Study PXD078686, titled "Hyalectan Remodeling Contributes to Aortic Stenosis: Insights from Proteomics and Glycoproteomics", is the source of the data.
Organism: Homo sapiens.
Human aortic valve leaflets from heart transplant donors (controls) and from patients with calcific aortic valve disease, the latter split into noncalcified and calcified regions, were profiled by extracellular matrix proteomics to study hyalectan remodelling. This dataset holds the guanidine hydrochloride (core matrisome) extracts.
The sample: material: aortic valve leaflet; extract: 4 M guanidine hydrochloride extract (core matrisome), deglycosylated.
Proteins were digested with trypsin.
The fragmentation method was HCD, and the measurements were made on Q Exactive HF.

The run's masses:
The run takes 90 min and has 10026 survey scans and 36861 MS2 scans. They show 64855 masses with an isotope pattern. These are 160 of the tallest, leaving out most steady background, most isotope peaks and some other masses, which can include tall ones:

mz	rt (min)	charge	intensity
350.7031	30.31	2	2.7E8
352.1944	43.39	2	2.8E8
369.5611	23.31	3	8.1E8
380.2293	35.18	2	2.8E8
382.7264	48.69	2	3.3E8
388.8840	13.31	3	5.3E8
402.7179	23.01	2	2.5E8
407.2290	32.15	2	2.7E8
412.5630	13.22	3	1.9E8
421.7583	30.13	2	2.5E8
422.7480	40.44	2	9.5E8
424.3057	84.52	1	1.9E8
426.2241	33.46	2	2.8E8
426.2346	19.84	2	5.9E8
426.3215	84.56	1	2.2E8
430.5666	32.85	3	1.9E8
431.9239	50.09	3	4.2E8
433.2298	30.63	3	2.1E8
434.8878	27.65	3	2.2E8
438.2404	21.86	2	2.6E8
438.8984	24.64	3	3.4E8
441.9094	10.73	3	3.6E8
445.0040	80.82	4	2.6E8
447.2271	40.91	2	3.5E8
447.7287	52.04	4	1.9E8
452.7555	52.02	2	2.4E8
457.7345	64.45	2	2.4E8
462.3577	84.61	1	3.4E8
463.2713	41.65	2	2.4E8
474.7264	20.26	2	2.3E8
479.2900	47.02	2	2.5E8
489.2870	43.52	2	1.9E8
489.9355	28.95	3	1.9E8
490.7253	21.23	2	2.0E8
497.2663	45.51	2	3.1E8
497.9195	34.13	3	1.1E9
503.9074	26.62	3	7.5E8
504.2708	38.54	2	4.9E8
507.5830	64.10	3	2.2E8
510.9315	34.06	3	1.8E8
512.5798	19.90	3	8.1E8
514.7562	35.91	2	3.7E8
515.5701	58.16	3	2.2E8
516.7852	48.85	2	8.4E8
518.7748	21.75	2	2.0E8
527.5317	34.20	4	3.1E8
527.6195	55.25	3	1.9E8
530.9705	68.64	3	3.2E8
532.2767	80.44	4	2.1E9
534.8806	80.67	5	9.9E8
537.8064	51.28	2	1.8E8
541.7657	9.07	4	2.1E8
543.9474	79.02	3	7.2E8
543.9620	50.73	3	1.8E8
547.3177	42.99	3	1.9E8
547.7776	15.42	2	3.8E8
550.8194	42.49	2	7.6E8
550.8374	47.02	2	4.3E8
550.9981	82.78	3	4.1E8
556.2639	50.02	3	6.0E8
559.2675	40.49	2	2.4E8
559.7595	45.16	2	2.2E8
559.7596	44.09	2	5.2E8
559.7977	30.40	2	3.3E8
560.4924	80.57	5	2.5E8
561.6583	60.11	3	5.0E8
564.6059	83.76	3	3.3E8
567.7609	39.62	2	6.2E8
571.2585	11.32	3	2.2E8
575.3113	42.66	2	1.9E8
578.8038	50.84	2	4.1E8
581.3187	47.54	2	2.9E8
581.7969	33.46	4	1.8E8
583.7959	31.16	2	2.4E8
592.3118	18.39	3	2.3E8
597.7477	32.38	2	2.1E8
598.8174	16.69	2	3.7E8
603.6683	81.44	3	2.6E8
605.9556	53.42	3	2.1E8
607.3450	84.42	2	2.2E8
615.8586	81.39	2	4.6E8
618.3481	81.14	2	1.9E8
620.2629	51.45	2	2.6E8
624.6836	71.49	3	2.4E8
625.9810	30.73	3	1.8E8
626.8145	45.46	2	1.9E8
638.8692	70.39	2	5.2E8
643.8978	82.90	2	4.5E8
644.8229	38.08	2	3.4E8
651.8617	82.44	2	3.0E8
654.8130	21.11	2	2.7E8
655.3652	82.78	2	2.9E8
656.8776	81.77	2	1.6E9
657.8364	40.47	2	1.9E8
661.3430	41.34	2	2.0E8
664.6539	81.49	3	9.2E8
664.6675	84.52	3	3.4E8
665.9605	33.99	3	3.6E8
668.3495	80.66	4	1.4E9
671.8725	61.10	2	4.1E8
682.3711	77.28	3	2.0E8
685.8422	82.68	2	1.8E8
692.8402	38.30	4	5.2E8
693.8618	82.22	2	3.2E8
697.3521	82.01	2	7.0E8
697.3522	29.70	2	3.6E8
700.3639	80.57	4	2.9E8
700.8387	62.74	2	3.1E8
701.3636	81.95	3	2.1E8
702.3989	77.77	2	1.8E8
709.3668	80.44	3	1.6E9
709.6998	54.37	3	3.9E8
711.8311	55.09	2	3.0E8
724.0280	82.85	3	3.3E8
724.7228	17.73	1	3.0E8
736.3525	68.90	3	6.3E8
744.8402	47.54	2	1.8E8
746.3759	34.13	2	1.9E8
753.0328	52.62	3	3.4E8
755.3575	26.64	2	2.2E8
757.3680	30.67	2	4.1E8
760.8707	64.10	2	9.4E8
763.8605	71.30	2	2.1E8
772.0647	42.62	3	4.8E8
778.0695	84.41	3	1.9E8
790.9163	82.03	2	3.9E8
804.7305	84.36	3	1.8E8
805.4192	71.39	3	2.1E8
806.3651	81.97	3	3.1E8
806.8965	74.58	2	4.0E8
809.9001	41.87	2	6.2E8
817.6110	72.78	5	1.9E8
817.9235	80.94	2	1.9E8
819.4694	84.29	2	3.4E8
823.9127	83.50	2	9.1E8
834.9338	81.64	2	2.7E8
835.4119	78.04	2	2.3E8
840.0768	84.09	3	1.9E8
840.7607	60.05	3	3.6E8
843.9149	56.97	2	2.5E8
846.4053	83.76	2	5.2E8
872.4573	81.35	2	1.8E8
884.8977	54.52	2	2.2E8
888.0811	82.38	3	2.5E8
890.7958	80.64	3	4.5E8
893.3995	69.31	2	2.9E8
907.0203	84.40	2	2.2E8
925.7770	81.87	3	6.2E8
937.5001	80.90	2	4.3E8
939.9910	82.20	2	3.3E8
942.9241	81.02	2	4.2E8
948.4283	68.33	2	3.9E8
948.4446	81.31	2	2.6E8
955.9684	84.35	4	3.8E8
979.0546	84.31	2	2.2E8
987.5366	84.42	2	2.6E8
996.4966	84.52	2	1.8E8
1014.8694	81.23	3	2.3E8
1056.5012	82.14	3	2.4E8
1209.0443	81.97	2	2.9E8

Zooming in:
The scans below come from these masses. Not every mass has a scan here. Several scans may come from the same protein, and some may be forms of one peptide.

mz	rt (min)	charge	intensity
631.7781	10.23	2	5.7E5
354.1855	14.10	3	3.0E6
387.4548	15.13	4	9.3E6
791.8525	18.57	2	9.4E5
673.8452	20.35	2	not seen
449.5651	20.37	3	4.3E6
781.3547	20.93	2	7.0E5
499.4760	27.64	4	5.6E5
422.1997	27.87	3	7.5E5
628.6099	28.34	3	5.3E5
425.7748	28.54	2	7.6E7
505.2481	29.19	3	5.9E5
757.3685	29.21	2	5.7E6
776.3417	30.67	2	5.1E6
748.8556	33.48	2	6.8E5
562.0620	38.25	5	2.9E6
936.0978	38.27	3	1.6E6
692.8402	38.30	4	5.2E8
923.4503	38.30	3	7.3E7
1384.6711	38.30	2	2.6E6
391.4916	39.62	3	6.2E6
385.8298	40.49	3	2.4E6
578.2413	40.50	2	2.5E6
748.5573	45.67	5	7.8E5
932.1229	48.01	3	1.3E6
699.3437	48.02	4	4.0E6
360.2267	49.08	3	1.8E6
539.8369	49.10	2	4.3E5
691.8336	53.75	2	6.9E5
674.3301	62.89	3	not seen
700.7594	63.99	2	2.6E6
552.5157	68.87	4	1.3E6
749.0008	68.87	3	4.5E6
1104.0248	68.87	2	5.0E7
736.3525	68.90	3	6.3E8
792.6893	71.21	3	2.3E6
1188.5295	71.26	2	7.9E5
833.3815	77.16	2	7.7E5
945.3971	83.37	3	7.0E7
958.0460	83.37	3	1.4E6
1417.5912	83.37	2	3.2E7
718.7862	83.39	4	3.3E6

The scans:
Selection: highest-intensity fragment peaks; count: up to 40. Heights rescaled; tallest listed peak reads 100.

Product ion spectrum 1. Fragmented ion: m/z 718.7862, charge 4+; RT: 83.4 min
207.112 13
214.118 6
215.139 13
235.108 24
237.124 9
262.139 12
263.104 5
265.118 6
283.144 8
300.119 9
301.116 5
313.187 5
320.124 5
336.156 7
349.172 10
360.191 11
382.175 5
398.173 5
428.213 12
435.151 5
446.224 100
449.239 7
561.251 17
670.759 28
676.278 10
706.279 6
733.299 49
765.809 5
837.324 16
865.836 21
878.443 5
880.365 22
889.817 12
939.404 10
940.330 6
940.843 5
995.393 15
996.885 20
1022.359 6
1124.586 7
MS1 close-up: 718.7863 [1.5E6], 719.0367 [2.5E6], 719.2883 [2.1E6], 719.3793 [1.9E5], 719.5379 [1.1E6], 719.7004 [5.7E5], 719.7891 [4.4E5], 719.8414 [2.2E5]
Best candidate: LTYAYFAGGDAGDAFDGFDFGDDPSDK + a calcium ion in place of two protons (+37.947 Da) (site open) (confidence 40%)
From: Fibrinogen gamma chain (FGG, P02679), if the peptide is right
Explained peaks: y2 = 262.139 | y3 = 349.172 | y4 = 446.224 | y5 = 561.251 | y6 = 676.278 | y7 = 733.299 | y8 = 880.365 | y9 = 995.393 | b2 = 215.139 | b4 = 449.239 | y4-H2O = 428.213 | b3-H2O = 360.191 | int YA-CO = 207.112 | int YA = 235.108 | int TY-CO = 237.124 | int FD = 263.104 | int TY = 265.118 | int DPS = 300.119 | int AGGD = 301.116 | int FDG = 320.124 | int TYA = 336.156 | int AYF = 382.175 | int YAY = 398.173 | int DGFD = 435.151

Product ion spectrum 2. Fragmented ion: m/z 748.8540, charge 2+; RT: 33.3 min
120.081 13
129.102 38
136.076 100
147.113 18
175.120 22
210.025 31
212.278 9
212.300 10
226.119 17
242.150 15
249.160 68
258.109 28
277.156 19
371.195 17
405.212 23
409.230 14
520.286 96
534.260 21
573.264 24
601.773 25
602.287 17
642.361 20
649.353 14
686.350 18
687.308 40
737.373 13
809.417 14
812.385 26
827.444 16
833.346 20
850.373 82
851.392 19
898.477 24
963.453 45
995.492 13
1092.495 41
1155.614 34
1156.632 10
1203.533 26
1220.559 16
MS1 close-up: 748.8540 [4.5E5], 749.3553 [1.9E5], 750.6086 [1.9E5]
Best candidate: YLQEIYNSN(-nh3)NQK (confidence 30%); YLQEIYNSNN(-nh3)QK (confidence 30%); YLQEIYNSNNQ(-nh3)K (confidence 15%)
From: Fibrinogen gamma chain (FGG, P02679), if the peptide is right
Explained peaks, taking the likeliest candidate: y1 = 147.113 | y5 = 573.264 | y6 = 687.308 | y7 = 850.373 | y8 = 963.453 | y9 = 1092.495 | y10 = 1220.559 | b2 = 277.156 | b3 = 405.212 | b4 = 534.260 | y1-H2O = 129.102 | y7-NH3 = 833.346 | y10-NH3 = 1203.533 | y10-H2O^2+ = 601.773 | a2 = 249.160 | int LQ = 242.150 | int QE = 258.109 | int LQE = 371.195 | immonium Y = 136.076

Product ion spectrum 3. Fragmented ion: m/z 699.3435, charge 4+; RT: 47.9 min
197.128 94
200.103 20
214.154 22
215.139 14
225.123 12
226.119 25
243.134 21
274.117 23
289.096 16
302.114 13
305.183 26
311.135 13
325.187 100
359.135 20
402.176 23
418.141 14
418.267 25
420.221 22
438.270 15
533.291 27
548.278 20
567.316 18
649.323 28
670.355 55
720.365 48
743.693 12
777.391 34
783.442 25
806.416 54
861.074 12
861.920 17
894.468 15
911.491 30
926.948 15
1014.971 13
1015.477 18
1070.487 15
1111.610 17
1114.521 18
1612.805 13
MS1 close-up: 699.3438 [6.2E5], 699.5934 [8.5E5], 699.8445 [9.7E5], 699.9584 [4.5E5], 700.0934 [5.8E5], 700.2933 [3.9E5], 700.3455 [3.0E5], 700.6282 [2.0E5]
Best candidate: (+26)-VAQLEAQC(cam)QEPC(cam)KDTVQIHDITGK (confidence 90%)
From: Fibrinogen gamma chain (FGG, P02679)
Explained peaks: y3 = 305.183 | y4 = 418.267 | y5 = 533.291 | y6 = 670.355 | y7 = 783.442 | y8 = 911.491 | y10 = 1111.610 | y14^2+ = 806.416 | y17^2+ = 1014.971 | y19^2+ = 1114.521 | b2 = 197.128 | b3 = 325.187 | b4 = 438.270 | b5 = 567.316 | y8-NH3 = 894.468 | y15-H2O^2+ = 861.920 | y18-NH3^2+ = 1070.487 | int AQ = 200.103 | int IT = 215.139 | int LE-H2O = 225.123 | int LE = 243.134 | int QC(cam) = 289.096 | int C(cam)QE = 418.141 | y17^2+ iso1 = 1015.477

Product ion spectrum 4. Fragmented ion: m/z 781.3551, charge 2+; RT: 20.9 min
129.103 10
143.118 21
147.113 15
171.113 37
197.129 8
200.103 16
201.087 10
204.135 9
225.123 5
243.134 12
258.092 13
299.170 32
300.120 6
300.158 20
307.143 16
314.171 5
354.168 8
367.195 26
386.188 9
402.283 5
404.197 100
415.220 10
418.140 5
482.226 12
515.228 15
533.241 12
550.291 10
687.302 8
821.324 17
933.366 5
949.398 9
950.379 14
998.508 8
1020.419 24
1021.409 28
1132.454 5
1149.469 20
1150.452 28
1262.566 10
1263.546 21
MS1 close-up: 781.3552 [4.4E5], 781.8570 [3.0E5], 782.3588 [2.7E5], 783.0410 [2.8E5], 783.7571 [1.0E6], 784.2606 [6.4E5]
Best candidate: VAQLEAQ(deam)C(cam)QEPC(cam)K (confidence 85%); VAQ(deam)LEAQC(cam)QEPC(cam)K (confidence 5%)
From: Fibrinogen gamma chain (FGG, P02679)
Explained peaks, taking the likeliest candidate: y1 = 147.113 | y2 = 307.143 | y3 = 404.197 | y4 = 533.241 | y6 = 821.324 | y7 = 950.379 | y8 = 1021.409 | y9 = 1150.452 | y10 = 1263.546 | b2 = 171.113 | b3 = 299.170 | y1-H2O = 129.103 | y3-H2O = 386.188 | y4-H2O = 515.228 | y9-H2O = 1132.454 | y11-H2O^2+ = 687.302 | a2 = 143.118 | int AQ = 200.103 | int EA = 201.087 | int LE-H2O = 225.123 | int LE = 243.134 | int PC(cam) = 258.092 | int LEA = 314.171 | int Q(deam)C(cam)Q = 418.140

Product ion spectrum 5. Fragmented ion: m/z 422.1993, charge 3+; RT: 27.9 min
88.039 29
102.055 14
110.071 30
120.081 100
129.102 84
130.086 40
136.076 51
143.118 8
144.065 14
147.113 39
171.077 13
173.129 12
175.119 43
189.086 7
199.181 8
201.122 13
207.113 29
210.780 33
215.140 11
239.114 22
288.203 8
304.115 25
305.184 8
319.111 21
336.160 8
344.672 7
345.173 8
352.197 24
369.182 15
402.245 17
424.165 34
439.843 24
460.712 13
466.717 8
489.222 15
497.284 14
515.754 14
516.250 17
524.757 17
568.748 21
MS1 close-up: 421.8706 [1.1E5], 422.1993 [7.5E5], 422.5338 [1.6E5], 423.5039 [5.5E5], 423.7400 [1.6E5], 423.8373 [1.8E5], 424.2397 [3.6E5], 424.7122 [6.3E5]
Best candidate: DTVQIHDITGK with a calcium ion in place of two protons (+37.947 Da); the site is not settled (confidence 35%)
From: Fibrinogen gamma chain (FGG, P02679), if the peptide is right
Explained peaks: y1 = 147.113 | y3 = 305.184 | y9^2+ = 524.757 | b7^2+ = 424.165 | y1-H2O = 129.102 | y1-NH3 = 130.086 | y4-NH3^2+ = 201.122 | y8-NH3^2+ = 466.717 | y9-H2O^2+ = 515.754 | y9-NH3^2+ = 516.250 | a1 = 88.039 | a2 = 189.086 | immonium H = 110.071

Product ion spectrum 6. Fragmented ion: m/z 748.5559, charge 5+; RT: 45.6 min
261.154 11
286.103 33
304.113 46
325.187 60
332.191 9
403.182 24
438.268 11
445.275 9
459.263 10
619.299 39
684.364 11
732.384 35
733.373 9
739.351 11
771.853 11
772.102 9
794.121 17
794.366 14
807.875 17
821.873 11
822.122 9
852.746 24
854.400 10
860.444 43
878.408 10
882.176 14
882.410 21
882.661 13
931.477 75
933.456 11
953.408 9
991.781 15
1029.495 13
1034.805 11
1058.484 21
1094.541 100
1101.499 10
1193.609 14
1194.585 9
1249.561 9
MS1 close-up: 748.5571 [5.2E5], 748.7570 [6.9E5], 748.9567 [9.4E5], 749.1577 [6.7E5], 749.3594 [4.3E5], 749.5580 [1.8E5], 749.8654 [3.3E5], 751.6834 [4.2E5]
Best candidate: (+26)-VAQLEAQC(cam)QEPC(cam)KDTVQIHDITGKDC(cam)QDIANK (confidence 35%)
From: Fibrinogen gamma chain (FGG, P02679), if the peptide is right
Explained peaks: y2 = 261.154 | y3 = 332.191 | y4 = 445.275 | y13^2+ = 739.351 | y14^2+ = 807.875 | y16^3+ = 619.299 | y22^3+ = 852.746 | y25^3+ = 991.781 | b3 = 325.187 | b4 = 438.268

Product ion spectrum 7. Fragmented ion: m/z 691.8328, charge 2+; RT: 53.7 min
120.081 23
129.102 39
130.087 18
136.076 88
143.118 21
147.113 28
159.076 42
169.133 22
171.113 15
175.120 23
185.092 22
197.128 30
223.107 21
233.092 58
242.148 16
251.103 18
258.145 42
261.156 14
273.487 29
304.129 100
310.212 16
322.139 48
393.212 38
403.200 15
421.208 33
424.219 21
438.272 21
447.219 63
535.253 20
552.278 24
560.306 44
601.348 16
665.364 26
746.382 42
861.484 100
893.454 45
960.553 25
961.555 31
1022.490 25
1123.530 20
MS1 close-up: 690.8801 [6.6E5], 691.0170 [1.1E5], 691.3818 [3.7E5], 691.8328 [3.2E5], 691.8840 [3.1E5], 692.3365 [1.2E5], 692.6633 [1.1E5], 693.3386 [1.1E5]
Best candidate: TGTTEFWLGNEK (confidence 99%)
From: Fibrinogen gamma chain (FGG, P02679)
Explained peaks: y1 = 147.113 | y4 = 447.219 | y5 = 560.306 | y6 = 746.382 | y7 = 893.454 | y8 = 1022.490 | y9 = 1123.530 | b2 = 159.076 | y1-H2O = 129.102 | y1-NH3 = 130.087 | y2-H2O = 258.145 | immonium F = 120.081

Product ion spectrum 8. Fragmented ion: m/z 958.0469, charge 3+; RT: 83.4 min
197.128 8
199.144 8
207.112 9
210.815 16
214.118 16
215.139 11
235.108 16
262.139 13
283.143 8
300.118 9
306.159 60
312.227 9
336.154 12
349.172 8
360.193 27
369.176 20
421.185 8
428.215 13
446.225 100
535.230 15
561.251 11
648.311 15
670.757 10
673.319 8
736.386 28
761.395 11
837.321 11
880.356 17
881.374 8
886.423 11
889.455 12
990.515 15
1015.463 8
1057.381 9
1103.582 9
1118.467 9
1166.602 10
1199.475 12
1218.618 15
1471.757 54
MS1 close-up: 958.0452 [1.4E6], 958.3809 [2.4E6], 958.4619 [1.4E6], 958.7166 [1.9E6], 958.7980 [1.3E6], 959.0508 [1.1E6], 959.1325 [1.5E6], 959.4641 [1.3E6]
Best candidate: LTYAYFAGGDAGDAFDGFDFGDDPSDK and a calcium ion in place of two protons (+37.947 Da), position not fixed by the fragments (confidence 40%)
From: Fibrinogen gamma chain (FGG, P02679), if the peptide is right
Explained peaks: y2 = 262.139 | y3 = 349.172 | y4 = 446.225 | y5 = 561.251 | y11 = 1199.475 | y21^2+ = 1057.381 | b2 = 215.139 | y4-H2O = 428.215 | b2-H2O = 197.128 | b3-H2O = 360.193 | int DPS = 300.118 | int TYA = 336.154

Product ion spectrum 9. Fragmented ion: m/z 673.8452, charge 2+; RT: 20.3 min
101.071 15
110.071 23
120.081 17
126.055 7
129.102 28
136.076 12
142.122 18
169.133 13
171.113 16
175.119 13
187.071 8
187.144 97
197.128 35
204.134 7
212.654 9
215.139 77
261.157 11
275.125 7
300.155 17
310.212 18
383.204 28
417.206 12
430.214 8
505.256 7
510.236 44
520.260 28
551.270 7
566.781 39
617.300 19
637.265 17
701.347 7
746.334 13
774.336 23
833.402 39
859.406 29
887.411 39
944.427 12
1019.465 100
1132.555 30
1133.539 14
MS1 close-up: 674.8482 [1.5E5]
Best candidate: LTIGEGQQHHLGG (confidence 99%)
From: Fibrinogen gamma chain (FGG, P02679)
Explained peaks: y4 = 383.204 | y5 = 520.260 | y8 = 833.402 | y8^2+ = 417.206 | y10 = 1019.465 | y10^2+ = 510.236 | y11 = 1132.555 | y11^2+ = 566.781 | y12^2+ = 617.300 | b2 = 215.139 | b10^2+ = 551.270 | y9-H2O = 944.427 | b2-H2O = 197.128 | b3-H2O = 310.212 | a2 = 187.144 | int IG = 171.113 | int GE = 187.071 | int HH = 275.125 | int IGE = 300.155 | immonium Q = 101.071 | immonium H = 110.071

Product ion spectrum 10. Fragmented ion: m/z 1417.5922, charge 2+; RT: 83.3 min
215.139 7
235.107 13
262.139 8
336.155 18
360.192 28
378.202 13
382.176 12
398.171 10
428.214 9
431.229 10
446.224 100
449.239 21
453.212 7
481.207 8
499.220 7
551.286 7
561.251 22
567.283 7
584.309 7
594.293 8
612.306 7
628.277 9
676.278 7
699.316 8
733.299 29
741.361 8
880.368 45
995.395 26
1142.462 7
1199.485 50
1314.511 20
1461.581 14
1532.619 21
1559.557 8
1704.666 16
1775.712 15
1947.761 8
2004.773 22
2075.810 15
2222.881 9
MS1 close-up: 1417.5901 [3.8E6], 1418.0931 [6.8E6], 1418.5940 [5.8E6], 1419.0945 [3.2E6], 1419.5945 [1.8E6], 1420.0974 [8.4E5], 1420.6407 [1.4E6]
Best candidate: LTYAYFAGGDAGDAFDGFDFGDDPSDK (confidence 99%)
From: Fibrinogen gamma chain (FGG, P02679)
Explained peaks: y2 = 262.139 | y4 = 446.224 | y5 = 561.251 | y6 = 676.278 | y7 = 733.299 | y8 = 880.368 | y9 = 995.395 | y10 = 1142.462 | y11 = 1199.485 | y12 = 1314.511 | y13 = 1461.581 | y14 = 1532.619 | y16 = 1704.666 | y17 = 1775.712 | y19 = 1947.761 | y20 = 2004.773 | y21 = 2075.810 | y22 = 2222.881 | b2 = 215.139 | b3 = 378.202 | b4 = 449.239 | b5 = 612.306 | y4-H2O = 428.214 | b3-H2O = 360.192 | b4-H2O = 431.229 | b5-H2O = 594.293 | b6-H2O = 741.361 | a5 = 584.309 | int YA = 235.107 | int TYA = 336.155 | int AYF = 382.176 | int YAY = 398.171 | int AYFA = 453.212 | int TYAY = 499.220

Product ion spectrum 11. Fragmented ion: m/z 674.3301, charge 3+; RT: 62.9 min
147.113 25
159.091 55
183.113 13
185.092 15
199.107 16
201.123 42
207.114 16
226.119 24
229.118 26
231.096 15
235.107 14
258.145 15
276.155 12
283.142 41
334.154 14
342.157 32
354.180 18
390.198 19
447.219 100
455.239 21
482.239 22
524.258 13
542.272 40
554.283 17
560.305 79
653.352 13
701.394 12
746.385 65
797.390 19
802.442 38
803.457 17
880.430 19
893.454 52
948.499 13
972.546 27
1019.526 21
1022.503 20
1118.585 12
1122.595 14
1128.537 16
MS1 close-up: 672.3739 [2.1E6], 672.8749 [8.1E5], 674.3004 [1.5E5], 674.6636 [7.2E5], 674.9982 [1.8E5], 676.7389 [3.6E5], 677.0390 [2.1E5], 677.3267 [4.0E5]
Compared with scan 7, the neutral mass is about 638.32 Da heavier. The peaks in common include that scan's y1, y4, y5, y6, y7 and y8. Moved by the same mass: scan 7's b2 to 797.390 (b8 here).
Best candidate: FGHLSPTGTTEFWLGNEK (confidence 99%)
From: Fibrinogen gamma chain (FGG, P02679)
Explained peaks: y1 = 147.113 | y2 = 276.155 | y3 = 390.198 | y4 = 447.219 | y5 = 560.305 | y6 = 746.385 | y7 = 893.454 | y8 = 1022.503 | b3 = 342.157 | b4 = 455.239 | b5 = 542.272 | b8 = 797.390 | b11 = 1128.537 | y2-H2O = 258.145 | b5-H2O = 524.258 | b9-H2O = 880.430 | int LS-H2O = 183.113 | int SP = 185.092 | int PT = 199.107 | int LS = 201.123 | int TE = 231.096 | int FW = 334.154 | immonium W = 159.091

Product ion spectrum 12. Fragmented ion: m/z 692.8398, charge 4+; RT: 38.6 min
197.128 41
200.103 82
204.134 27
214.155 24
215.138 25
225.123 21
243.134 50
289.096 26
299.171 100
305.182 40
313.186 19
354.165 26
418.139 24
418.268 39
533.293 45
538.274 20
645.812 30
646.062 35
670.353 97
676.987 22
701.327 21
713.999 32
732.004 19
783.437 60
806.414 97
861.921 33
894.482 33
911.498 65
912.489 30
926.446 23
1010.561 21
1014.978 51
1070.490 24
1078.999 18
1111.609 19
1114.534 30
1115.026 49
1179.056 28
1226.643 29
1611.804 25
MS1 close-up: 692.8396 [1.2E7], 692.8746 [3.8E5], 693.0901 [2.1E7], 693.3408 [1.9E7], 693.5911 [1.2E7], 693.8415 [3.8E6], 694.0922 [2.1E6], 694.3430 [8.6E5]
Against scan 3, this peptide measures about 26.01 Da lighter. The peaks in common include that scan's y5, y6, y7, y8, y10, y14^2+, y17^2+ and y19^2+. Moved by the same mass: that scan's b3 to 299.171.
Best candidate: VAQLEAQC(cam)QEPC(cam)KDTVQIHDITGK (confidence 99%)
From: Fibrinogen gamma chain (FGG, P02679)
Explained peaks: y2 = 204.134 | y3 = 305.182 | y4 = 418.268 | y5 = 533.293 | y6 = 670.353 | y7 = 783.437 | y8 = 911.498 | y9 = 1010.561 | y10 = 1111.609 | y11 = 1226.643 | y14 = 1611.804 | y14^2+ = 806.414 | y17^2+ = 1014.978 | y17^3+ = 676.987 | y18^2+ = 1078.999 | y19^2+ = 1114.534 | y20^2+ = 1179.056 | b3 = 299.171 | y8-NH3 = 894.482 | y15-H2O^2+ = 861.921 | y16-NH3^2+ = 926.446 | y18-NH3^2+ = 1070.490 | int IT-H2O = 197.128 | int AQ = 200.103 | int IT = 215.138 | int LE-H2O = 225.123 | int LE = 243.134 | int QC(cam) = 289.096 | int AQL = 313.186 | int C(cam)QE = 418.139 | int PC(cam)KDTV = 701.327

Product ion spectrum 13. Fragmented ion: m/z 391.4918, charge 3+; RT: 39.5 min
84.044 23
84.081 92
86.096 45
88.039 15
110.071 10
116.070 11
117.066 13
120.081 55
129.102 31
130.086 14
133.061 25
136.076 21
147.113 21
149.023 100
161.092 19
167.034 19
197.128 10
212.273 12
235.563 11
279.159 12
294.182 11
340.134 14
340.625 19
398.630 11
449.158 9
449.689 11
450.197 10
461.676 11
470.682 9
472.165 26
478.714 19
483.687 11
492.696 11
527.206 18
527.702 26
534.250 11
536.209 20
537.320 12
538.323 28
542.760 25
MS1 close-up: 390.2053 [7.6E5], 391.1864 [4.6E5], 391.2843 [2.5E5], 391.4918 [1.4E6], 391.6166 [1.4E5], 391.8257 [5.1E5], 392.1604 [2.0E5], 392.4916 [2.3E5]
Best candidate: TSTADYAMFK with a calcium ion in place of two protons (+37.947 Da) (unlocalised) (confidence 40%)
From: Fibrinogen gamma chain (FGG, P02679), if the peptide is right
Explained peaks: y1 = 147.113 | y2 = 294.182 | y8^2+ = 492.696 | y9^2+ = 536.209 | y1-H2O = 129.102 | y1-NH3 = 130.086 | y8-H2O^2+ = 483.687 | y9-H2O^2+ = 527.206 | y9-NH3^2+ = 527.702 | a2 = 161.092 | immonium K-NH3 = 84.081 | immonium F = 120.081 | immonium Y = 136.076

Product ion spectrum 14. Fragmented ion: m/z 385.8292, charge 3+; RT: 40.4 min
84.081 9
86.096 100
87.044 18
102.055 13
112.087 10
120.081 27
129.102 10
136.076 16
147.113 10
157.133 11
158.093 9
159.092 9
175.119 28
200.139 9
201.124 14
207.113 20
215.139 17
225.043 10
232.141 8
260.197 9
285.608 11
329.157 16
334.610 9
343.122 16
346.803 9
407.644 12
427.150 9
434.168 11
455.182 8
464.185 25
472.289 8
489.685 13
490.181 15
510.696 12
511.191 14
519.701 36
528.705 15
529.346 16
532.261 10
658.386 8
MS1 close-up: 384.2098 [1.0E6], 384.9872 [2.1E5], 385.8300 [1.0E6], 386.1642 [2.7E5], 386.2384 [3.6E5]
Best candidate: VELEDWNGR with a calcium ion in place of two protons (+37.947 Da) (unlocalised) (confidence 90%)
From: Fibrinogen gamma chain (FGG, P02679)
Explained peaks: y1 = 175.119 | y2 = 232.141 | y4 = 532.261 | y5^2+ = 343.122 | y6^2+ = 407.644 | y7^2+ = 464.185 | y8^2+ = 528.705 | y1-NH3 = 158.093 | y3-NH3 = 329.157 | y5-NH3^2+ = 334.610 | y7-H2O^2+ = 455.182 | y8-H2O^2+ = 519.701 | a2 = 201.124 | immonium L/I = 86.096 | immonium E = 102.055 | immonium R-NH3 = 112.087 | immonium W = 159.092

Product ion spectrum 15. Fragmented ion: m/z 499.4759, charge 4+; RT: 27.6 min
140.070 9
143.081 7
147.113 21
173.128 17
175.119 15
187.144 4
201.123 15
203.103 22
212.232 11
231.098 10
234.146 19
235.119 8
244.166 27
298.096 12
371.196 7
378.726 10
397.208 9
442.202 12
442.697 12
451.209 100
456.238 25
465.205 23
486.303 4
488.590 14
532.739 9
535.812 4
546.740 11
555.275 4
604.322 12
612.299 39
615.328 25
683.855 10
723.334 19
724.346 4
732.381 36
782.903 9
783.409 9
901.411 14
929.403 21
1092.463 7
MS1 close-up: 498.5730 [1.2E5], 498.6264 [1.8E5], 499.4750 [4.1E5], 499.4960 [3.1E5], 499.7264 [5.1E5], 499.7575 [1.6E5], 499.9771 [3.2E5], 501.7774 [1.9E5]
Best candidate: C(cam)HAGHLN(-nh3)GVYYQGGTYSK (confidence 35%)
From: Fibrinogen gamma chain (FGG, P02679), if the peptide is right
Explained peaks: y1 = 147.113 | y2 = 234.146 | y3 = 397.208 | y5 = 555.275 | y6 = 612.299 | b2 = 298.096 | b9 = 929.403 | b9^2+ = 465.205 | b10 = 1092.463 | b10^2+ = 546.740 | y7-NH3 = 723.334 | a9 = 901.411

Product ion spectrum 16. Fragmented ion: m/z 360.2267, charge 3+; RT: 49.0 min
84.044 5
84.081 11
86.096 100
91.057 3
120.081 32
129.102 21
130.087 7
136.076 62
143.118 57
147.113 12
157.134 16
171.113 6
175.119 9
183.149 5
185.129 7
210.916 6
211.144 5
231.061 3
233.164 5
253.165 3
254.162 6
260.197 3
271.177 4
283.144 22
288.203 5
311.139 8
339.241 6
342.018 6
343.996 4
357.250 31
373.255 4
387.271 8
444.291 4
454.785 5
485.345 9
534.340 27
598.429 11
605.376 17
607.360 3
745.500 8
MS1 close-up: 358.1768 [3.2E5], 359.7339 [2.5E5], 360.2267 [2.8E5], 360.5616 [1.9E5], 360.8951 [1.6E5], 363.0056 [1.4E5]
Best candidate: GLYFIKPLK (confidence 99%)
From: Fibrinogen gamma chain (FGG, P02679)
Explained peaks: y1 = 147.113 | y2 = 260.197 | y3 = 357.250 | y4 = 485.345 | y5 = 598.429 | y6 = 745.500 | y6^2+ = 373.255 | y7^2+ = 454.785 | b2 = 171.113 | y1-H2O = 129.102 | y1-NH3 = 130.087 | y3-H2O = 339.241 | a2 = 143.118 | int PL-CO = 183.149 | int PL = 211.144 | int YF-CO = 283.144 | int YF = 311.139 | immonium K-NH3 = 84.081 | immonium L/I = 86.096 | immonium F = 120.081 | immonium Y = 136.076

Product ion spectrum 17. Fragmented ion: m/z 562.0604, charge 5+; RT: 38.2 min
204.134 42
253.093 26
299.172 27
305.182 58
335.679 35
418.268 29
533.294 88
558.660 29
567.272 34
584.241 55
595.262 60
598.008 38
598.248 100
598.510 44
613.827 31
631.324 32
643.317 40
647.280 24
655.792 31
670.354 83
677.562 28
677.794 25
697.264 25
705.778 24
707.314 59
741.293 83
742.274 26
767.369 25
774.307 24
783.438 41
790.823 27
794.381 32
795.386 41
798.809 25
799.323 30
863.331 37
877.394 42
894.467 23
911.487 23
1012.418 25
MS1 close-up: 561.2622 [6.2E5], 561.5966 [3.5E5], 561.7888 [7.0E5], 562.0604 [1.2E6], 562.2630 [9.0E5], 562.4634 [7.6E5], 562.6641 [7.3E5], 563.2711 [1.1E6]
Best candidate: VAQLEAQC(cam)QEPC(cam)KDTVQIHDITGK with a calcium ion in place of two protons (+37.947 Da); the site is not settled (confidence 40%)
From: Fibrinogen gamma chain (FGG, P02679), if the peptide is right
Explained peaks: y2 = 204.134 | y3 = 305.182 | y4 = 418.268 | y5 = 533.294 | y6 = 670.354 | y6^2+ = 335.679 | y7 = 783.438 | y8 = 911.487 | y11^2+ = 613.827 | b3 = 299.172 | b13^2+ = 790.823 | b17^2+ = 1012.418 | y8-NH3 = 894.467 | precursor-NH3^5+ = 558.660

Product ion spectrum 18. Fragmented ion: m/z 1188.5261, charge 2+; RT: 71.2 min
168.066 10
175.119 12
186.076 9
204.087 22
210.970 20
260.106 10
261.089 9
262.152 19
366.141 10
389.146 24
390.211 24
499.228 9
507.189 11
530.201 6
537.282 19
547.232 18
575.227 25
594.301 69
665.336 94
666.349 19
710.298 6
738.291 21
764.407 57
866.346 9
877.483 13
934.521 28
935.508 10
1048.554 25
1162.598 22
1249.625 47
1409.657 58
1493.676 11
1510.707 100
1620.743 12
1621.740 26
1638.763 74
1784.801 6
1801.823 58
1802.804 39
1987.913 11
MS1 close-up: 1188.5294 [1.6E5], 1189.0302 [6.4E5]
Best candidate: AGMEWYQTC(cam)SNNGLVAGFQSR (confidence 99%)
From: Dermatopontin (DPT, Q07507)
Explained peaks: y1 = 175.119 | y2 = 262.152 | y3 = 390.211 | y4 = 537.282 | y5 = 594.301 | y6 = 665.336 | y7 = 764.407 | y8 = 877.483 | y9 = 934.521 | y10 = 1048.554 | y11 = 1162.598 | y12 = 1249.625 | y13 = 1409.657 | y14 = 1510.707 | y15 = 1638.763 | y16 = 1801.823 | y17 = 1987.913 | b3 = 260.106 | b4 = 389.146 | b5 = 575.227 | b6 = 738.291 | b7 = 866.346 | y14-NH3 = 1493.676 | y15-H2O = 1620.743 | y15-NH3 = 1621.740 | y16-NH3 = 1784.801 | a5 = 547.232 | a6 = 710.298 | int ME = 261.089

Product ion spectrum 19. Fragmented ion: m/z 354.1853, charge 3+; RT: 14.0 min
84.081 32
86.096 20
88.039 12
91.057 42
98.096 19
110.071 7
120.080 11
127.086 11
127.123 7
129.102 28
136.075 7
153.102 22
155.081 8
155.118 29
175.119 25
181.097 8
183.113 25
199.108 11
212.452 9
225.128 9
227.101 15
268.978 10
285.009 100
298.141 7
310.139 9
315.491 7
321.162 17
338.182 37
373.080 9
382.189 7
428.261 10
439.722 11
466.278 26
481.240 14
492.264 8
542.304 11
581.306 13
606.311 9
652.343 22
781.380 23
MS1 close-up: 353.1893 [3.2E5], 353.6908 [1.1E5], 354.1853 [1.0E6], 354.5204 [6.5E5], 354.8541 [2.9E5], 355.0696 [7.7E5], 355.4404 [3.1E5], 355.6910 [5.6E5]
Best candidate: (+26)-VGPEADKYR (confidence 50%)
From: Fibrinogen gamma chain (FGG, P02679), if the peptide is right
Explained peaks: y1 = 175.119 | y2 = 338.182 | y3 = 466.278 | y4 = 581.306 | y5 = 652.343 | y6 = 781.380 | y7^2+ = 439.722 | b2 = 183.113 | y3-NH3^2+ = 225.128 | y6-H2O^2+ = 382.189 | a1 = 98.096 | a2 = 155.118 | int PEA = 298.141 | immonium K-NH3 = 84.081 | immonium D = 88.039 | immonium Y = 136.075

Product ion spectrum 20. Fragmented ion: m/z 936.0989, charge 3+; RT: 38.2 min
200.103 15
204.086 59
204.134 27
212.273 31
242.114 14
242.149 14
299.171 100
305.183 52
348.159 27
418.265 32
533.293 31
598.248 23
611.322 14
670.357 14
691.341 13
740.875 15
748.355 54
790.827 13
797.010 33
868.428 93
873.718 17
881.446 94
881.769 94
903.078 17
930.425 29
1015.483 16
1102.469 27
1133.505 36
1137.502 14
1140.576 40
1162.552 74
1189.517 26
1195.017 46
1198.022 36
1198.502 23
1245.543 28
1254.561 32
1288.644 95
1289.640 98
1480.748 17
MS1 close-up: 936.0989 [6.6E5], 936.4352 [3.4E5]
Best candidate: VAQLEAQC(cam)QEPC(cam)KDTVQIHDITGK and a calcium ion in place of two protons (+37.947 Da), position not fixed by the fragments (confidence 40%)
From: Fibrinogen gamma chain (FGG, P02679), if the peptide is right
Explained peaks: y2 = 204.134 | y3 = 305.183 | y4 = 418.265 | y5 = 533.293 | y6 = 670.357 | y19^2+ = 1133.505 | y20^2+ = 1198.022 | y21^2+ = 1254.561 | y23^3+ = 903.078 | b3 = 299.171 | b13^2+ = 790.827 | b19^2+ = 1137.502 | b20^2+ = 1195.017 | y20-NH3^2+ = 1189.517 | precursor-NH3^3+ = 930.425

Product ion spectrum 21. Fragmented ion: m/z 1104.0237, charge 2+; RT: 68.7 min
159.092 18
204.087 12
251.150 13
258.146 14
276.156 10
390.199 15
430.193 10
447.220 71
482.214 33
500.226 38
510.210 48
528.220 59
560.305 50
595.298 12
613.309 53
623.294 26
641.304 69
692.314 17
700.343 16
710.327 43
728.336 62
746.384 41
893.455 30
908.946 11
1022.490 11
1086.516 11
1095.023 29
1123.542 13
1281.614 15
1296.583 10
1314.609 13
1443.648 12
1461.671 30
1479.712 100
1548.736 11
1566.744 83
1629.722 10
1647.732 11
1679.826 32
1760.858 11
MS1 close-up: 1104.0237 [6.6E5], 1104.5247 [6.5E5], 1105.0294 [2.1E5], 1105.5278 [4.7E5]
Compared with scan 11, the neutral mass is about 186.06 Da heavier. Shared peaks include scan 11's y2, y3, y4, y5, y6, y7 and y8. Shifted by that mass: scan 11's b3 to 528.220 (b5 here), b4 to 641.304 (b6 here), b5 to 728.336 (b7 here), b11 to 1314.609 (b13 here).
Best candidate: EGFGHLSPTGTTEFWLGNEK (confidence 99%)
From: Fibrinogen gamma chain (FGG, P02679)
Explained peaks: y2 = 276.156 | y3 = 390.199 | y4 = 447.220 | y5 = 560.305 | y6 = 746.384 | y7 = 893.455 | y8 = 1022.490 | y9 = 1123.542 | y11 = 1281.614 | y13 = 1479.712 | y14 = 1566.744 | y15 = 1679.826 | y16^2+ = 908.946 | b5 = 528.220 | b6 = 641.304 | b7 = 728.336 | b13 = 1314.609 | b14 = 1461.671 | b15 = 1647.732 | y2-H2O = 258.146 | y4-NH3 = 430.193 | y14-H2O = 1548.736 | b5-H2O = 510.210 | b6-H2O = 623.294 | b7-H2O = 710.327 | b13-H2O = 1296.583 | b14-H2O = 1443.648 | b15-H2O = 1629.722 | a5 = 500.226 | a6 = 613.309 | a7 = 700.343 | precursor-H2O^2+ = 1095.023 | int HL = 251.150 | immonium W = 159.092

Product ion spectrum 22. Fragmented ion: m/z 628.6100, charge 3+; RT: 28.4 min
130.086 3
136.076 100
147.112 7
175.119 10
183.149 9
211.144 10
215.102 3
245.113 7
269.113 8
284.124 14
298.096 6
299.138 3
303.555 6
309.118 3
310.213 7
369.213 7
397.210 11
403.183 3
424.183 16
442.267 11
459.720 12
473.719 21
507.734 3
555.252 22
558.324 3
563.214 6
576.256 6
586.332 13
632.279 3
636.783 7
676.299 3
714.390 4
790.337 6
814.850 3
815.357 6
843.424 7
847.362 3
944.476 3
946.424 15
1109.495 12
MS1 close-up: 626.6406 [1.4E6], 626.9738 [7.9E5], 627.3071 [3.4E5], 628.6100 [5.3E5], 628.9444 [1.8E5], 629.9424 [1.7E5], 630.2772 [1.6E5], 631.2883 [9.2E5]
Best candidate: C(cam)HAGHLNGVYYQGGTYS (confidence 99%)
From: Fibrinogen gamma chain (FGG, P02679)
Explained peaks: y2 = 269.113 | b2 = 298.096 | b5 = 563.214 | b6 = 676.299 | b7 = 790.337 | b8 = 847.362 | b8^2+ = 424.183 | b9 = 946.424 | b9^2+ = 473.719 | b10 = 1109.495 | b10^2+ = 555.252 | b11^2+ = 636.783 | int HAGH = 403.183 | immonium Y = 136.076

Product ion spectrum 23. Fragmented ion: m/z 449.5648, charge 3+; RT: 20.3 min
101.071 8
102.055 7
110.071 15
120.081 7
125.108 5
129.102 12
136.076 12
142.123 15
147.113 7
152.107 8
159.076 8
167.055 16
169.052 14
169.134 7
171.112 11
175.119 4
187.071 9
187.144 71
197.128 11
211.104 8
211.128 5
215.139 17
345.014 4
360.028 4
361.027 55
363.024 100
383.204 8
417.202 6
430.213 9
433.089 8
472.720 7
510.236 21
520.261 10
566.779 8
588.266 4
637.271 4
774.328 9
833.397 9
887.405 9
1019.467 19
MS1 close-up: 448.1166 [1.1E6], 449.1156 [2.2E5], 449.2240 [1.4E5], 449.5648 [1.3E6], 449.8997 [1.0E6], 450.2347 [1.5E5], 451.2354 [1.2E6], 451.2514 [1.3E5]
Same neutral mass as scan 9, at another charge and at about the same time. Recurring here: that scan's b2, y4, y5, y8, y8^2+, y10, y10^2+ and y11^2+.
Best candidate: LTIGEGQQHHLGG (confidence 90%)
From: Fibrinogen gamma chain (FGG, P02679)
Explained peaks: y4 = 383.204 | y5 = 520.261 | y8 = 833.397 | y8^2+ = 417.202 | y10 = 1019.467 | y10^2+ = 510.236 | y11^2+ = 566.779 | b2 = 215.139 | y9-H2O^2+ = 472.720 | b2-H2O = 197.128 | a2 = 187.144 | immonium Q = 101.071 | immonium E = 102.055 | immonium H = 110.071

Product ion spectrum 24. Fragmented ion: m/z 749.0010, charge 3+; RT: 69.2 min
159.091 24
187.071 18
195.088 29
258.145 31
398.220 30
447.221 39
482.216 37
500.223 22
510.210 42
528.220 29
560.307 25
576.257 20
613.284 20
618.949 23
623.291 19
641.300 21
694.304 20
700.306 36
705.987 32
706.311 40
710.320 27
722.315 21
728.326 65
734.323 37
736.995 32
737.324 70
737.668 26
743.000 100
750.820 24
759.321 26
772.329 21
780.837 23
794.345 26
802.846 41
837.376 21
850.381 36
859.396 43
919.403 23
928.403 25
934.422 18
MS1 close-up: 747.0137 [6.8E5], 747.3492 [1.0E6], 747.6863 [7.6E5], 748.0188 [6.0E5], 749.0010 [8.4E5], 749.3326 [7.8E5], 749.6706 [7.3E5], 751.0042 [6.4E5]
Best candidate: EGFGHLSPTGTTEFWLGNEK and a calcium ion in place of two protons (+37.947 Da), position not fixed by the fragments (confidence 40%)
From: Fibrinogen gamma chain (FGG, P02679), if the peptide is right
Explained peaks: y4 = 447.221 | y5 = 560.307 | y13^2+ = 759.321 | y14^2+ = 802.846 | y15^2+ = 859.396 | y19^3+ = 705.987 | b2 = 187.071 | b5 = 528.220 | b6 = 641.300 | b7 = 728.326 | b17^2+ = 928.403 | y2-H2O = 258.145 | y13-NH3^2+ = 750.820 | y14-NH3^2+ = 794.345 | y15-H2O^2+ = 850.381 | b5-H2O = 510.210 | b6-H2O = 623.291 | b7-H2O = 710.320 | b17-H2O^2+ = 919.403 | a5 = 500.223 | precursor-H2O^3+ = 743.000 | int GH = 195.088 | immonium W = 159.091

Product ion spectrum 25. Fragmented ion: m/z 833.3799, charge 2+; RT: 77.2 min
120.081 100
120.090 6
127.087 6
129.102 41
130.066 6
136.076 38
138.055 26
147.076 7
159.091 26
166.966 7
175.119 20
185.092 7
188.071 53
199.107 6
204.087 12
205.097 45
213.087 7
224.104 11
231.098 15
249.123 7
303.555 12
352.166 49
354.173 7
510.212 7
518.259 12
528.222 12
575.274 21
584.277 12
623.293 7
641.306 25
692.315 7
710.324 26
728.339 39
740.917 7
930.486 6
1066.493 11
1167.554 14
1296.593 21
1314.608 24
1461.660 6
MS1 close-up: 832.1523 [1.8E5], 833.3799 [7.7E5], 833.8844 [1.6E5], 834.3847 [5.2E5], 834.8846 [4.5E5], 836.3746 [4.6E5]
Relative to scan 21, this peptide measures about 541.29 Da lighter. The peaks in common include scan 21's b5, b6, b7, b13 and b14. Moved by the same mass: scan 21's y6 to 205.097 (y1 here), y7 to 352.166 (y2 here).
Best candidate: EGFGHLSPTGTTEFW (confidence 90%)
From: Fibrinogen gamma chain (FGG, P02679)
Explained peaks: y1 = 205.097 | y2 = 352.166 | b5 = 528.222 | b6 = 641.306 | b7 = 728.339 | b13 = 1314.608 | b14 = 1461.660 | b5-H2O = 510.212 | b6-H2O = 623.293 | b7-H2O = 710.324 | b11-H2O = 1066.493 | b12-H2O = 1167.554 | b12-H2O^2+ = 584.277 | b13-H2O = 1296.593 | int SP = 185.092 | int PT = 199.107 | int TE-H2O = 213.087 | int TE = 231.098 | immonium F = 120.081 | immonium W = 159.091

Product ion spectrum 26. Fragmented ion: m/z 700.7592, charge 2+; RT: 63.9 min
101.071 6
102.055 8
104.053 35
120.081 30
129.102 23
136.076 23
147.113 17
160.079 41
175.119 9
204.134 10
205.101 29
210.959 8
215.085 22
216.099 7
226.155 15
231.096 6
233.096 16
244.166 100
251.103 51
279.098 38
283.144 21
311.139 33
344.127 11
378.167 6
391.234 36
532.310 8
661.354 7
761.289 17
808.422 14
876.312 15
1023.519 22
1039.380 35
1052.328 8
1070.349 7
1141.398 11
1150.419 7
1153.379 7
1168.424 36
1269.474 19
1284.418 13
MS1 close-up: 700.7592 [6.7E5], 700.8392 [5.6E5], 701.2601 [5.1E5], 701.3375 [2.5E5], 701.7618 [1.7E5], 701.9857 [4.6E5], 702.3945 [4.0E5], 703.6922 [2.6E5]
Best candidate: MTEYDC(cam)EFANV, carrying a sodium ion in place of a proton (+21.982 Da) at an undetermined site (confidence 90%)
From: Dermatopontin (DPT, Q07507)
Explained peaks: y6 = 761.289 | y7 = 876.312 | y8 = 1039.380 | y9 = 1168.424 | y10 = 1269.474 | b2 = 233.096 | y9-H2O = 1150.419 | b2-H2O = 215.085 | b3-H2O = 344.127 | a2 = 205.101 | immonium E = 102.055 | immonium M = 104.053 | immonium F = 120.081 | immonium Y = 136.076

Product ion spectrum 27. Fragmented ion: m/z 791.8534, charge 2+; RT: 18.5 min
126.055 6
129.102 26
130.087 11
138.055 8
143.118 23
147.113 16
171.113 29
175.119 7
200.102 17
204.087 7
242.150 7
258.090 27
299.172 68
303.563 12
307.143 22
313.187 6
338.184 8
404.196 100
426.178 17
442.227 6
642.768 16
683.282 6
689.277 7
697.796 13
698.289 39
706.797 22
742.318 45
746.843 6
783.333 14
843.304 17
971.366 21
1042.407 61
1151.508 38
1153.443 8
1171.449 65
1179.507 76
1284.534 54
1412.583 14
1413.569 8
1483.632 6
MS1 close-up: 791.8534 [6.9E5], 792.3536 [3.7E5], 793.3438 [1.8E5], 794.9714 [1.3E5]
Against scan 4, the neutral mass is about 21.00 Da heavier. Shared peaks include scan 4's b2, b3, y1, y2 and y3. Shifted by that mass: that scan's y7 to 971.366, y8 to 1042.407, y9 to 1171.449, y10 to 1284.534.
Best candidate: VAQLEAQC(cam)QEPC(cam)K with a sodium ion in place of a proton (+21.982 Da); the site is not settled (confidence 90%)
From: Fibrinogen gamma chain (FGG, P02679)
Explained peaks: y1 = 147.113 | y2 = 307.143 | y3 = 404.196 | y5 = 683.282 | y6 = 843.304 | y7 = 971.366 | y8 = 1042.407 | y9 = 1171.449 | y10 = 1284.534 | y10^2+ = 642.768 | y11 = 1412.583 | y11^2+ = 706.797 | y12 = 1483.632 | y12^2+ = 742.318 | b2 = 171.113 | b3 = 299.172 | b10 = 1179.507 | y1-H2O = 129.102 | y1-NH3 = 130.087 | y9-H2O = 1153.443 | y11-H2O^2+ = 697.796 | y11-NH3^2+ = 698.289 | a2 = 143.118 | a10 = 1151.508 | precursor-NH3^2+ = 783.333 | int AQ = 200.102 | int QL = 242.150 | int PC(cam) = 258.090 | int AQL = 313.187 | int AQLE = 442.227

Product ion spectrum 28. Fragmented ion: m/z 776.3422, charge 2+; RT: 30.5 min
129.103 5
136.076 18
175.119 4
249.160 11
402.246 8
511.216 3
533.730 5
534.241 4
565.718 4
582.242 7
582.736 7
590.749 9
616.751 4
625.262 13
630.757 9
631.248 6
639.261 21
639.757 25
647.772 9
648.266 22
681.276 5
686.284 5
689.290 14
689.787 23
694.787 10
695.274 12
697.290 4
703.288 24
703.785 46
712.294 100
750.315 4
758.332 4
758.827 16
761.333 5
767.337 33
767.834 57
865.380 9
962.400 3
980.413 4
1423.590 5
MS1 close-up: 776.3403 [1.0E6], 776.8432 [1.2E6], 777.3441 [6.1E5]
Best candidate: not identified

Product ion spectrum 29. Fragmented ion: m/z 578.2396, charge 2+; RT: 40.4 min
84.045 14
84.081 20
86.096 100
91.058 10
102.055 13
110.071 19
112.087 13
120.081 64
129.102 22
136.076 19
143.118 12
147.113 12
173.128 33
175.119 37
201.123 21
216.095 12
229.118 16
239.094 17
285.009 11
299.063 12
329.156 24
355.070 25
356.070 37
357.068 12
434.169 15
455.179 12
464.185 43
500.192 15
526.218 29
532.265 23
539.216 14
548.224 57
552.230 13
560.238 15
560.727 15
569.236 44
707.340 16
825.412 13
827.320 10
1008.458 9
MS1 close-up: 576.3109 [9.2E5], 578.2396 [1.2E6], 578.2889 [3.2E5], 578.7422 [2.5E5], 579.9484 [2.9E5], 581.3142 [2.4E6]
Best candidate: unassigned

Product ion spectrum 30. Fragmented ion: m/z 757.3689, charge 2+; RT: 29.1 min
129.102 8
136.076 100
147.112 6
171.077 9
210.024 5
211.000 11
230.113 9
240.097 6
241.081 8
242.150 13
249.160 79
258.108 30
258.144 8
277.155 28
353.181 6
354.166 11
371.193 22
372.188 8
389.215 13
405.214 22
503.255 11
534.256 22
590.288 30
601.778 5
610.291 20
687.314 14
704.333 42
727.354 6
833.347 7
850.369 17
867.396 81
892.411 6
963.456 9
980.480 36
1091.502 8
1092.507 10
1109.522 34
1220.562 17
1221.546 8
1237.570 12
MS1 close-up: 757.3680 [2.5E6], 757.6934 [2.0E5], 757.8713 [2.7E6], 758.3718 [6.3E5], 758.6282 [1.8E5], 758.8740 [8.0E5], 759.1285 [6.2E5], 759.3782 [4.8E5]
Best candidate: YLQEIYNSNNQK (confidence 99%)
From: Fibrinogen gamma chain (FGG, P02679)
Explained peaks: y1 = 147.112 | y3 = 389.215 | y4 = 503.255 | y5 = 590.288 | y6 = 704.333 | y7 = 867.396 | y8 = 980.480 | y9 = 1109.522 | y10 = 1237.570 | b2 = 277.155 | b3 = 405.214 | b4 = 534.256 | y1-H2O = 129.102 | y2-NH3 = 258.144 | y3-NH3 = 372.188 | y7-NH3 = 850.369 | y8-NH3 = 963.456 | y9-H2O = 1091.502 | y10-NH3 = 1220.562 | y10-H2O^2+ = 610.291 | b10-H2O = 1221.546 | a2 = 249.160 | int QE-CO = 230.113 | int QE-H2O = 240.097 | int LQ = 242.150 | int QE = 258.108 | int LQE-H2O = 353.181 | int LQE = 371.193 | immonium Y = 136.076 | y9-H2O iso1 = 1092.507

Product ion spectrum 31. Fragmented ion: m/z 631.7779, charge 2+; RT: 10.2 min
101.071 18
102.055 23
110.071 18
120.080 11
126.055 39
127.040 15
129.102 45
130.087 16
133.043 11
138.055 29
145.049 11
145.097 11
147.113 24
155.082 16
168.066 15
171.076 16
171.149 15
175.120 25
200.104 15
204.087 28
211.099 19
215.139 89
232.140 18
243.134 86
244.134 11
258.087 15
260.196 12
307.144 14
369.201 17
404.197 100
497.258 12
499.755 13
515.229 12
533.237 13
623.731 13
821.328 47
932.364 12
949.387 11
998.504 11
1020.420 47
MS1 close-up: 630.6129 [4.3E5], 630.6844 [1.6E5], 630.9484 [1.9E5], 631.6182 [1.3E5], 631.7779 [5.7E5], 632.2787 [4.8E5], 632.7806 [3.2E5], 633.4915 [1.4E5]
Against scan 4, the neutral mass is about 299.15 Da lighter. Shared peaks include scan 4's y1, y2, y3, y4 and y6.
Best candidate: LEAQC(cam)QEPC(cam)K (confidence 99%)
From: Fibrinogen gamma chain (FGG, P02679)
Explained peaks: y1 = 147.113 | y2 = 307.144 | y3 = 404.197 | y4 = 533.237 | y6 = 821.328 | y7 = 949.387 | y8 = 1020.420 | b2 = 243.134 | y1-H2O = 129.102 | y1-NH3 = 130.087 | y4-H2O = 515.229 | y7-NH3 = 932.364 | a2 = 215.139 | int AQ = 200.104 | immonium Q = 101.071 | immonium E = 102.055 | immonium C(cam) = 133.043

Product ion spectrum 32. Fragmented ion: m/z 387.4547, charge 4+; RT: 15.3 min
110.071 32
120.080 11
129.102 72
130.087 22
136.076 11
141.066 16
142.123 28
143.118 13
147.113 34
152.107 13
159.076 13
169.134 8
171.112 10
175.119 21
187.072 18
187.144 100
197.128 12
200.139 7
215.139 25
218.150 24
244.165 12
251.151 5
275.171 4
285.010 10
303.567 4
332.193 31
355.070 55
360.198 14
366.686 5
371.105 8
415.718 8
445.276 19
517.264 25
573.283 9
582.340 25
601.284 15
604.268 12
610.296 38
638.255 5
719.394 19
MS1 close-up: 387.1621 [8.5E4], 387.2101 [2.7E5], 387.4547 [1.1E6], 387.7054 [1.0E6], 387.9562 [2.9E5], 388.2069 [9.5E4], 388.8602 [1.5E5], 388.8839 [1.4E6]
Compared with scan 9, the neutral mass is about 200.11 Da heavier. Shared peaks include that scan's b2. Moved by the same mass, divided by the ion's charge: that scan's y8^2+ to 517.264 (y10^2+ here), y10^2+ to 610.296 (y12^2+ here).
Best candidate: LTIGEGQ(deam)QHHLGGAK (confidence 60%); LTIGEGQQ(deam)HHLGGAK (confidence 35%)
From: Fibrinogen gamma chain (FGG, P02679)
Explained peaks, taking the likeliest candidate: y1 = 147.113 | y2 = 218.150 | y3 = 275.171 | y4 = 332.193 | y5 = 445.276 | y6 = 582.340 | y7 = 719.394 | y7^2+ = 360.198 | y10^2+ = 517.264 | y12^2+ = 610.296 | b2 = 215.139 | y1-H2O = 129.102 | y1-NH3 = 130.087 | y2-H2O = 200.139 | y8-NH3^2+ = 415.718 | y12-H2O^2+ = 601.284 | b2-H2O = 197.128 | a2 = 187.144 | int IG-CO = 143.118 | int GE-CO = 159.076 | int IG = 171.112 | int GE = 187.072 | int HL = 251.151 | immonium H = 110.071

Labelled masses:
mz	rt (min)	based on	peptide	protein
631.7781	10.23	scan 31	LEAQC(cam)QEPC(cam)K	FGG
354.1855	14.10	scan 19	(+26)-VGPEADKYR (uncertain)	FGG, if the peptide is right
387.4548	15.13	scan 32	LTIGEGQ(deam)QHHLGGAK (site uncertain)	FGG
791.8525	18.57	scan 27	VAQLEAQC(cam)QEPC(cam)K with a sodium ion in place of a proton (+21.982 Da) (unlocalised)	FGG
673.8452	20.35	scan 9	LTIGEGQQHHLGG	FGG
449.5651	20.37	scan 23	LTIGEGQQHHLGG	FGG
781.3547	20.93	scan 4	VAQLEAQ(deam)C(cam)QEPC(cam)K (site uncertain)	FGG
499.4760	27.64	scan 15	C(cam)HAGHLN(-nh3)GVYYQGGTYSK (only a guess)	FGG, if the peptide is right
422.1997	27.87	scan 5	DTVQIHDITGK with a calcium ion in place of two protons (+37.947 Da); the site is not settled (only a guess)	FGG, if the peptide is right
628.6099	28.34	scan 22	C(cam)HAGHLNGVYYQGGTYS	FGG
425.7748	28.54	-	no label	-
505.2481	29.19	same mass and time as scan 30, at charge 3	YLQEIYNSNNQK	FGG
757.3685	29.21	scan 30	YLQEIYNSNNQK	FGG
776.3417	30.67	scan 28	no label	-
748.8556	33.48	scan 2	YLQEIYNSN(-nh3)NQK (only a guess)	FGG, if the peptide is right
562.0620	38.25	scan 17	VAQLEAQC(cam)QEPC(cam)KDTVQIHDITGK and a calcium ion in place of two protons (+37.947 Da), position not fixed by the fragments (only a guess)	FGG, if the peptide is right
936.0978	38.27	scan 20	VAQLEAQC(cam)QEPC(cam)KDTVQIHDITGK with a calcium ion in place of two protons (+37.947 Da); the site is not settled (only a guess)	FGG, if the peptide is right
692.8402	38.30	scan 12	VAQLEAQC(cam)QEPC(cam)KDTVQIHDITGK	FGG
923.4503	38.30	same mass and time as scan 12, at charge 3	VAQLEAQC(cam)QEPC(cam)KDTVQIHDITGK	FGG
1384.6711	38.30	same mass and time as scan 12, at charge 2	VAQLEAQC(cam)QEPC(cam)KDTVQIHDITGK	FGG
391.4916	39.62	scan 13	TSTADYAMFK plus a calcium ion in place of two protons (+37.947 Da), site not determined (only a guess)	FGG, if the peptide is right
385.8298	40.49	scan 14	VELEDWNGR with a calcium ion in place of two protons (+37.947 Da); the site is not settled	FGG
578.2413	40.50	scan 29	no label	-
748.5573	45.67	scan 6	(+26)-VAQLEAQC(cam)QEPC(cam)KDTVQIHDITGKDC(cam)QDIANK (only a guess)	FGG, if the peptide is right
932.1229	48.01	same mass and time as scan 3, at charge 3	(+26)-VAQLEAQC(cam)QEPC(cam)KDTVQIHDITGK	FGG
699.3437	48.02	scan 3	(+26)-VAQLEAQC(cam)QEPC(cam)KDTVQIHDITGK	FGG
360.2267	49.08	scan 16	GLYFIKPLK	FGG
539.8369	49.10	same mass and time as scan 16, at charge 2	GLYFIKPLK	FGG
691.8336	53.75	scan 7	TGTTEFWLGNEK	FGG
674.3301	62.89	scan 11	FGHLSPTGTTEFWLGNEK	FGG
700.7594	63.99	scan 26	MTEYDC(cam)EFANV with a sodium ion in place of a proton (+21.982 Da); the site is not settled	DPT
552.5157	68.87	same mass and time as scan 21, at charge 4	EGFGHLSPTGTTEFWLGNEK	FGG
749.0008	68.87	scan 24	EGFGHLSPTGTTEFWLGNEK + a calcium ion in place of two protons (+37.947 Da) (site open) (only a guess)	FGG, if the peptide is right
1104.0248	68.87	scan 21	EGFGHLSPTGTTEFWLGNEK	FGG
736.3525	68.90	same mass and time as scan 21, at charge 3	EGFGHLSPTGTTEFWLGNEK	FGG
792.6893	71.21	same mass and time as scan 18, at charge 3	AGMEWYQTC(cam)SNNGLVAGFQSR	DPT
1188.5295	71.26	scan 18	AGMEWYQTC(cam)SNNGLVAGFQSR	DPT
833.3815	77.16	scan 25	EGFGHLSPTGTTEFW	FGG
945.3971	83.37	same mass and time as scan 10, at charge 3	LTYAYFAGGDAGDAFDGFDFGDDPSDK	FGG
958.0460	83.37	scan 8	LTYAYFAGGDAGDAFDGFDFGDDPSDK with a calcium ion in place of two protons (+37.947 Da) (unlocalised) (only a guess)	FGG, if the peptide is right
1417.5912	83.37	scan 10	LTYAYFAGGDAGDAFDGFDFGDDPSDK	FGG
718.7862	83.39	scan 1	LTYAYFAGGDAGDAFDGFDFGDDPSDK + a calcium ion in place of two protons (+37.947 Da) (site open) (only a guess)	FGG, if the peptide is right

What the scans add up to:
- Scans 3, 4, 7, 9, 10, 11, 12, 14, 16, 21, 22, 23, 25, 27, 30, 31 and 32: 14 peptides of Fibrinogen gamma chain (FGG, P02679). These scans cover residues 135-146, 154-177, 191-199, 239-258, 274-282, 302-328, 365-381 and 418-432 of its 453 residues. Scans 1, 2, 5, 6, 8, 13, 15, 17, 19, 20 and 24 may belong here too.
- Scans 18 and 26: 2 peptides of Dermatopontin (DPT, Q07507). These scans cover residues 98-118 and 191-201 of its 201 residues.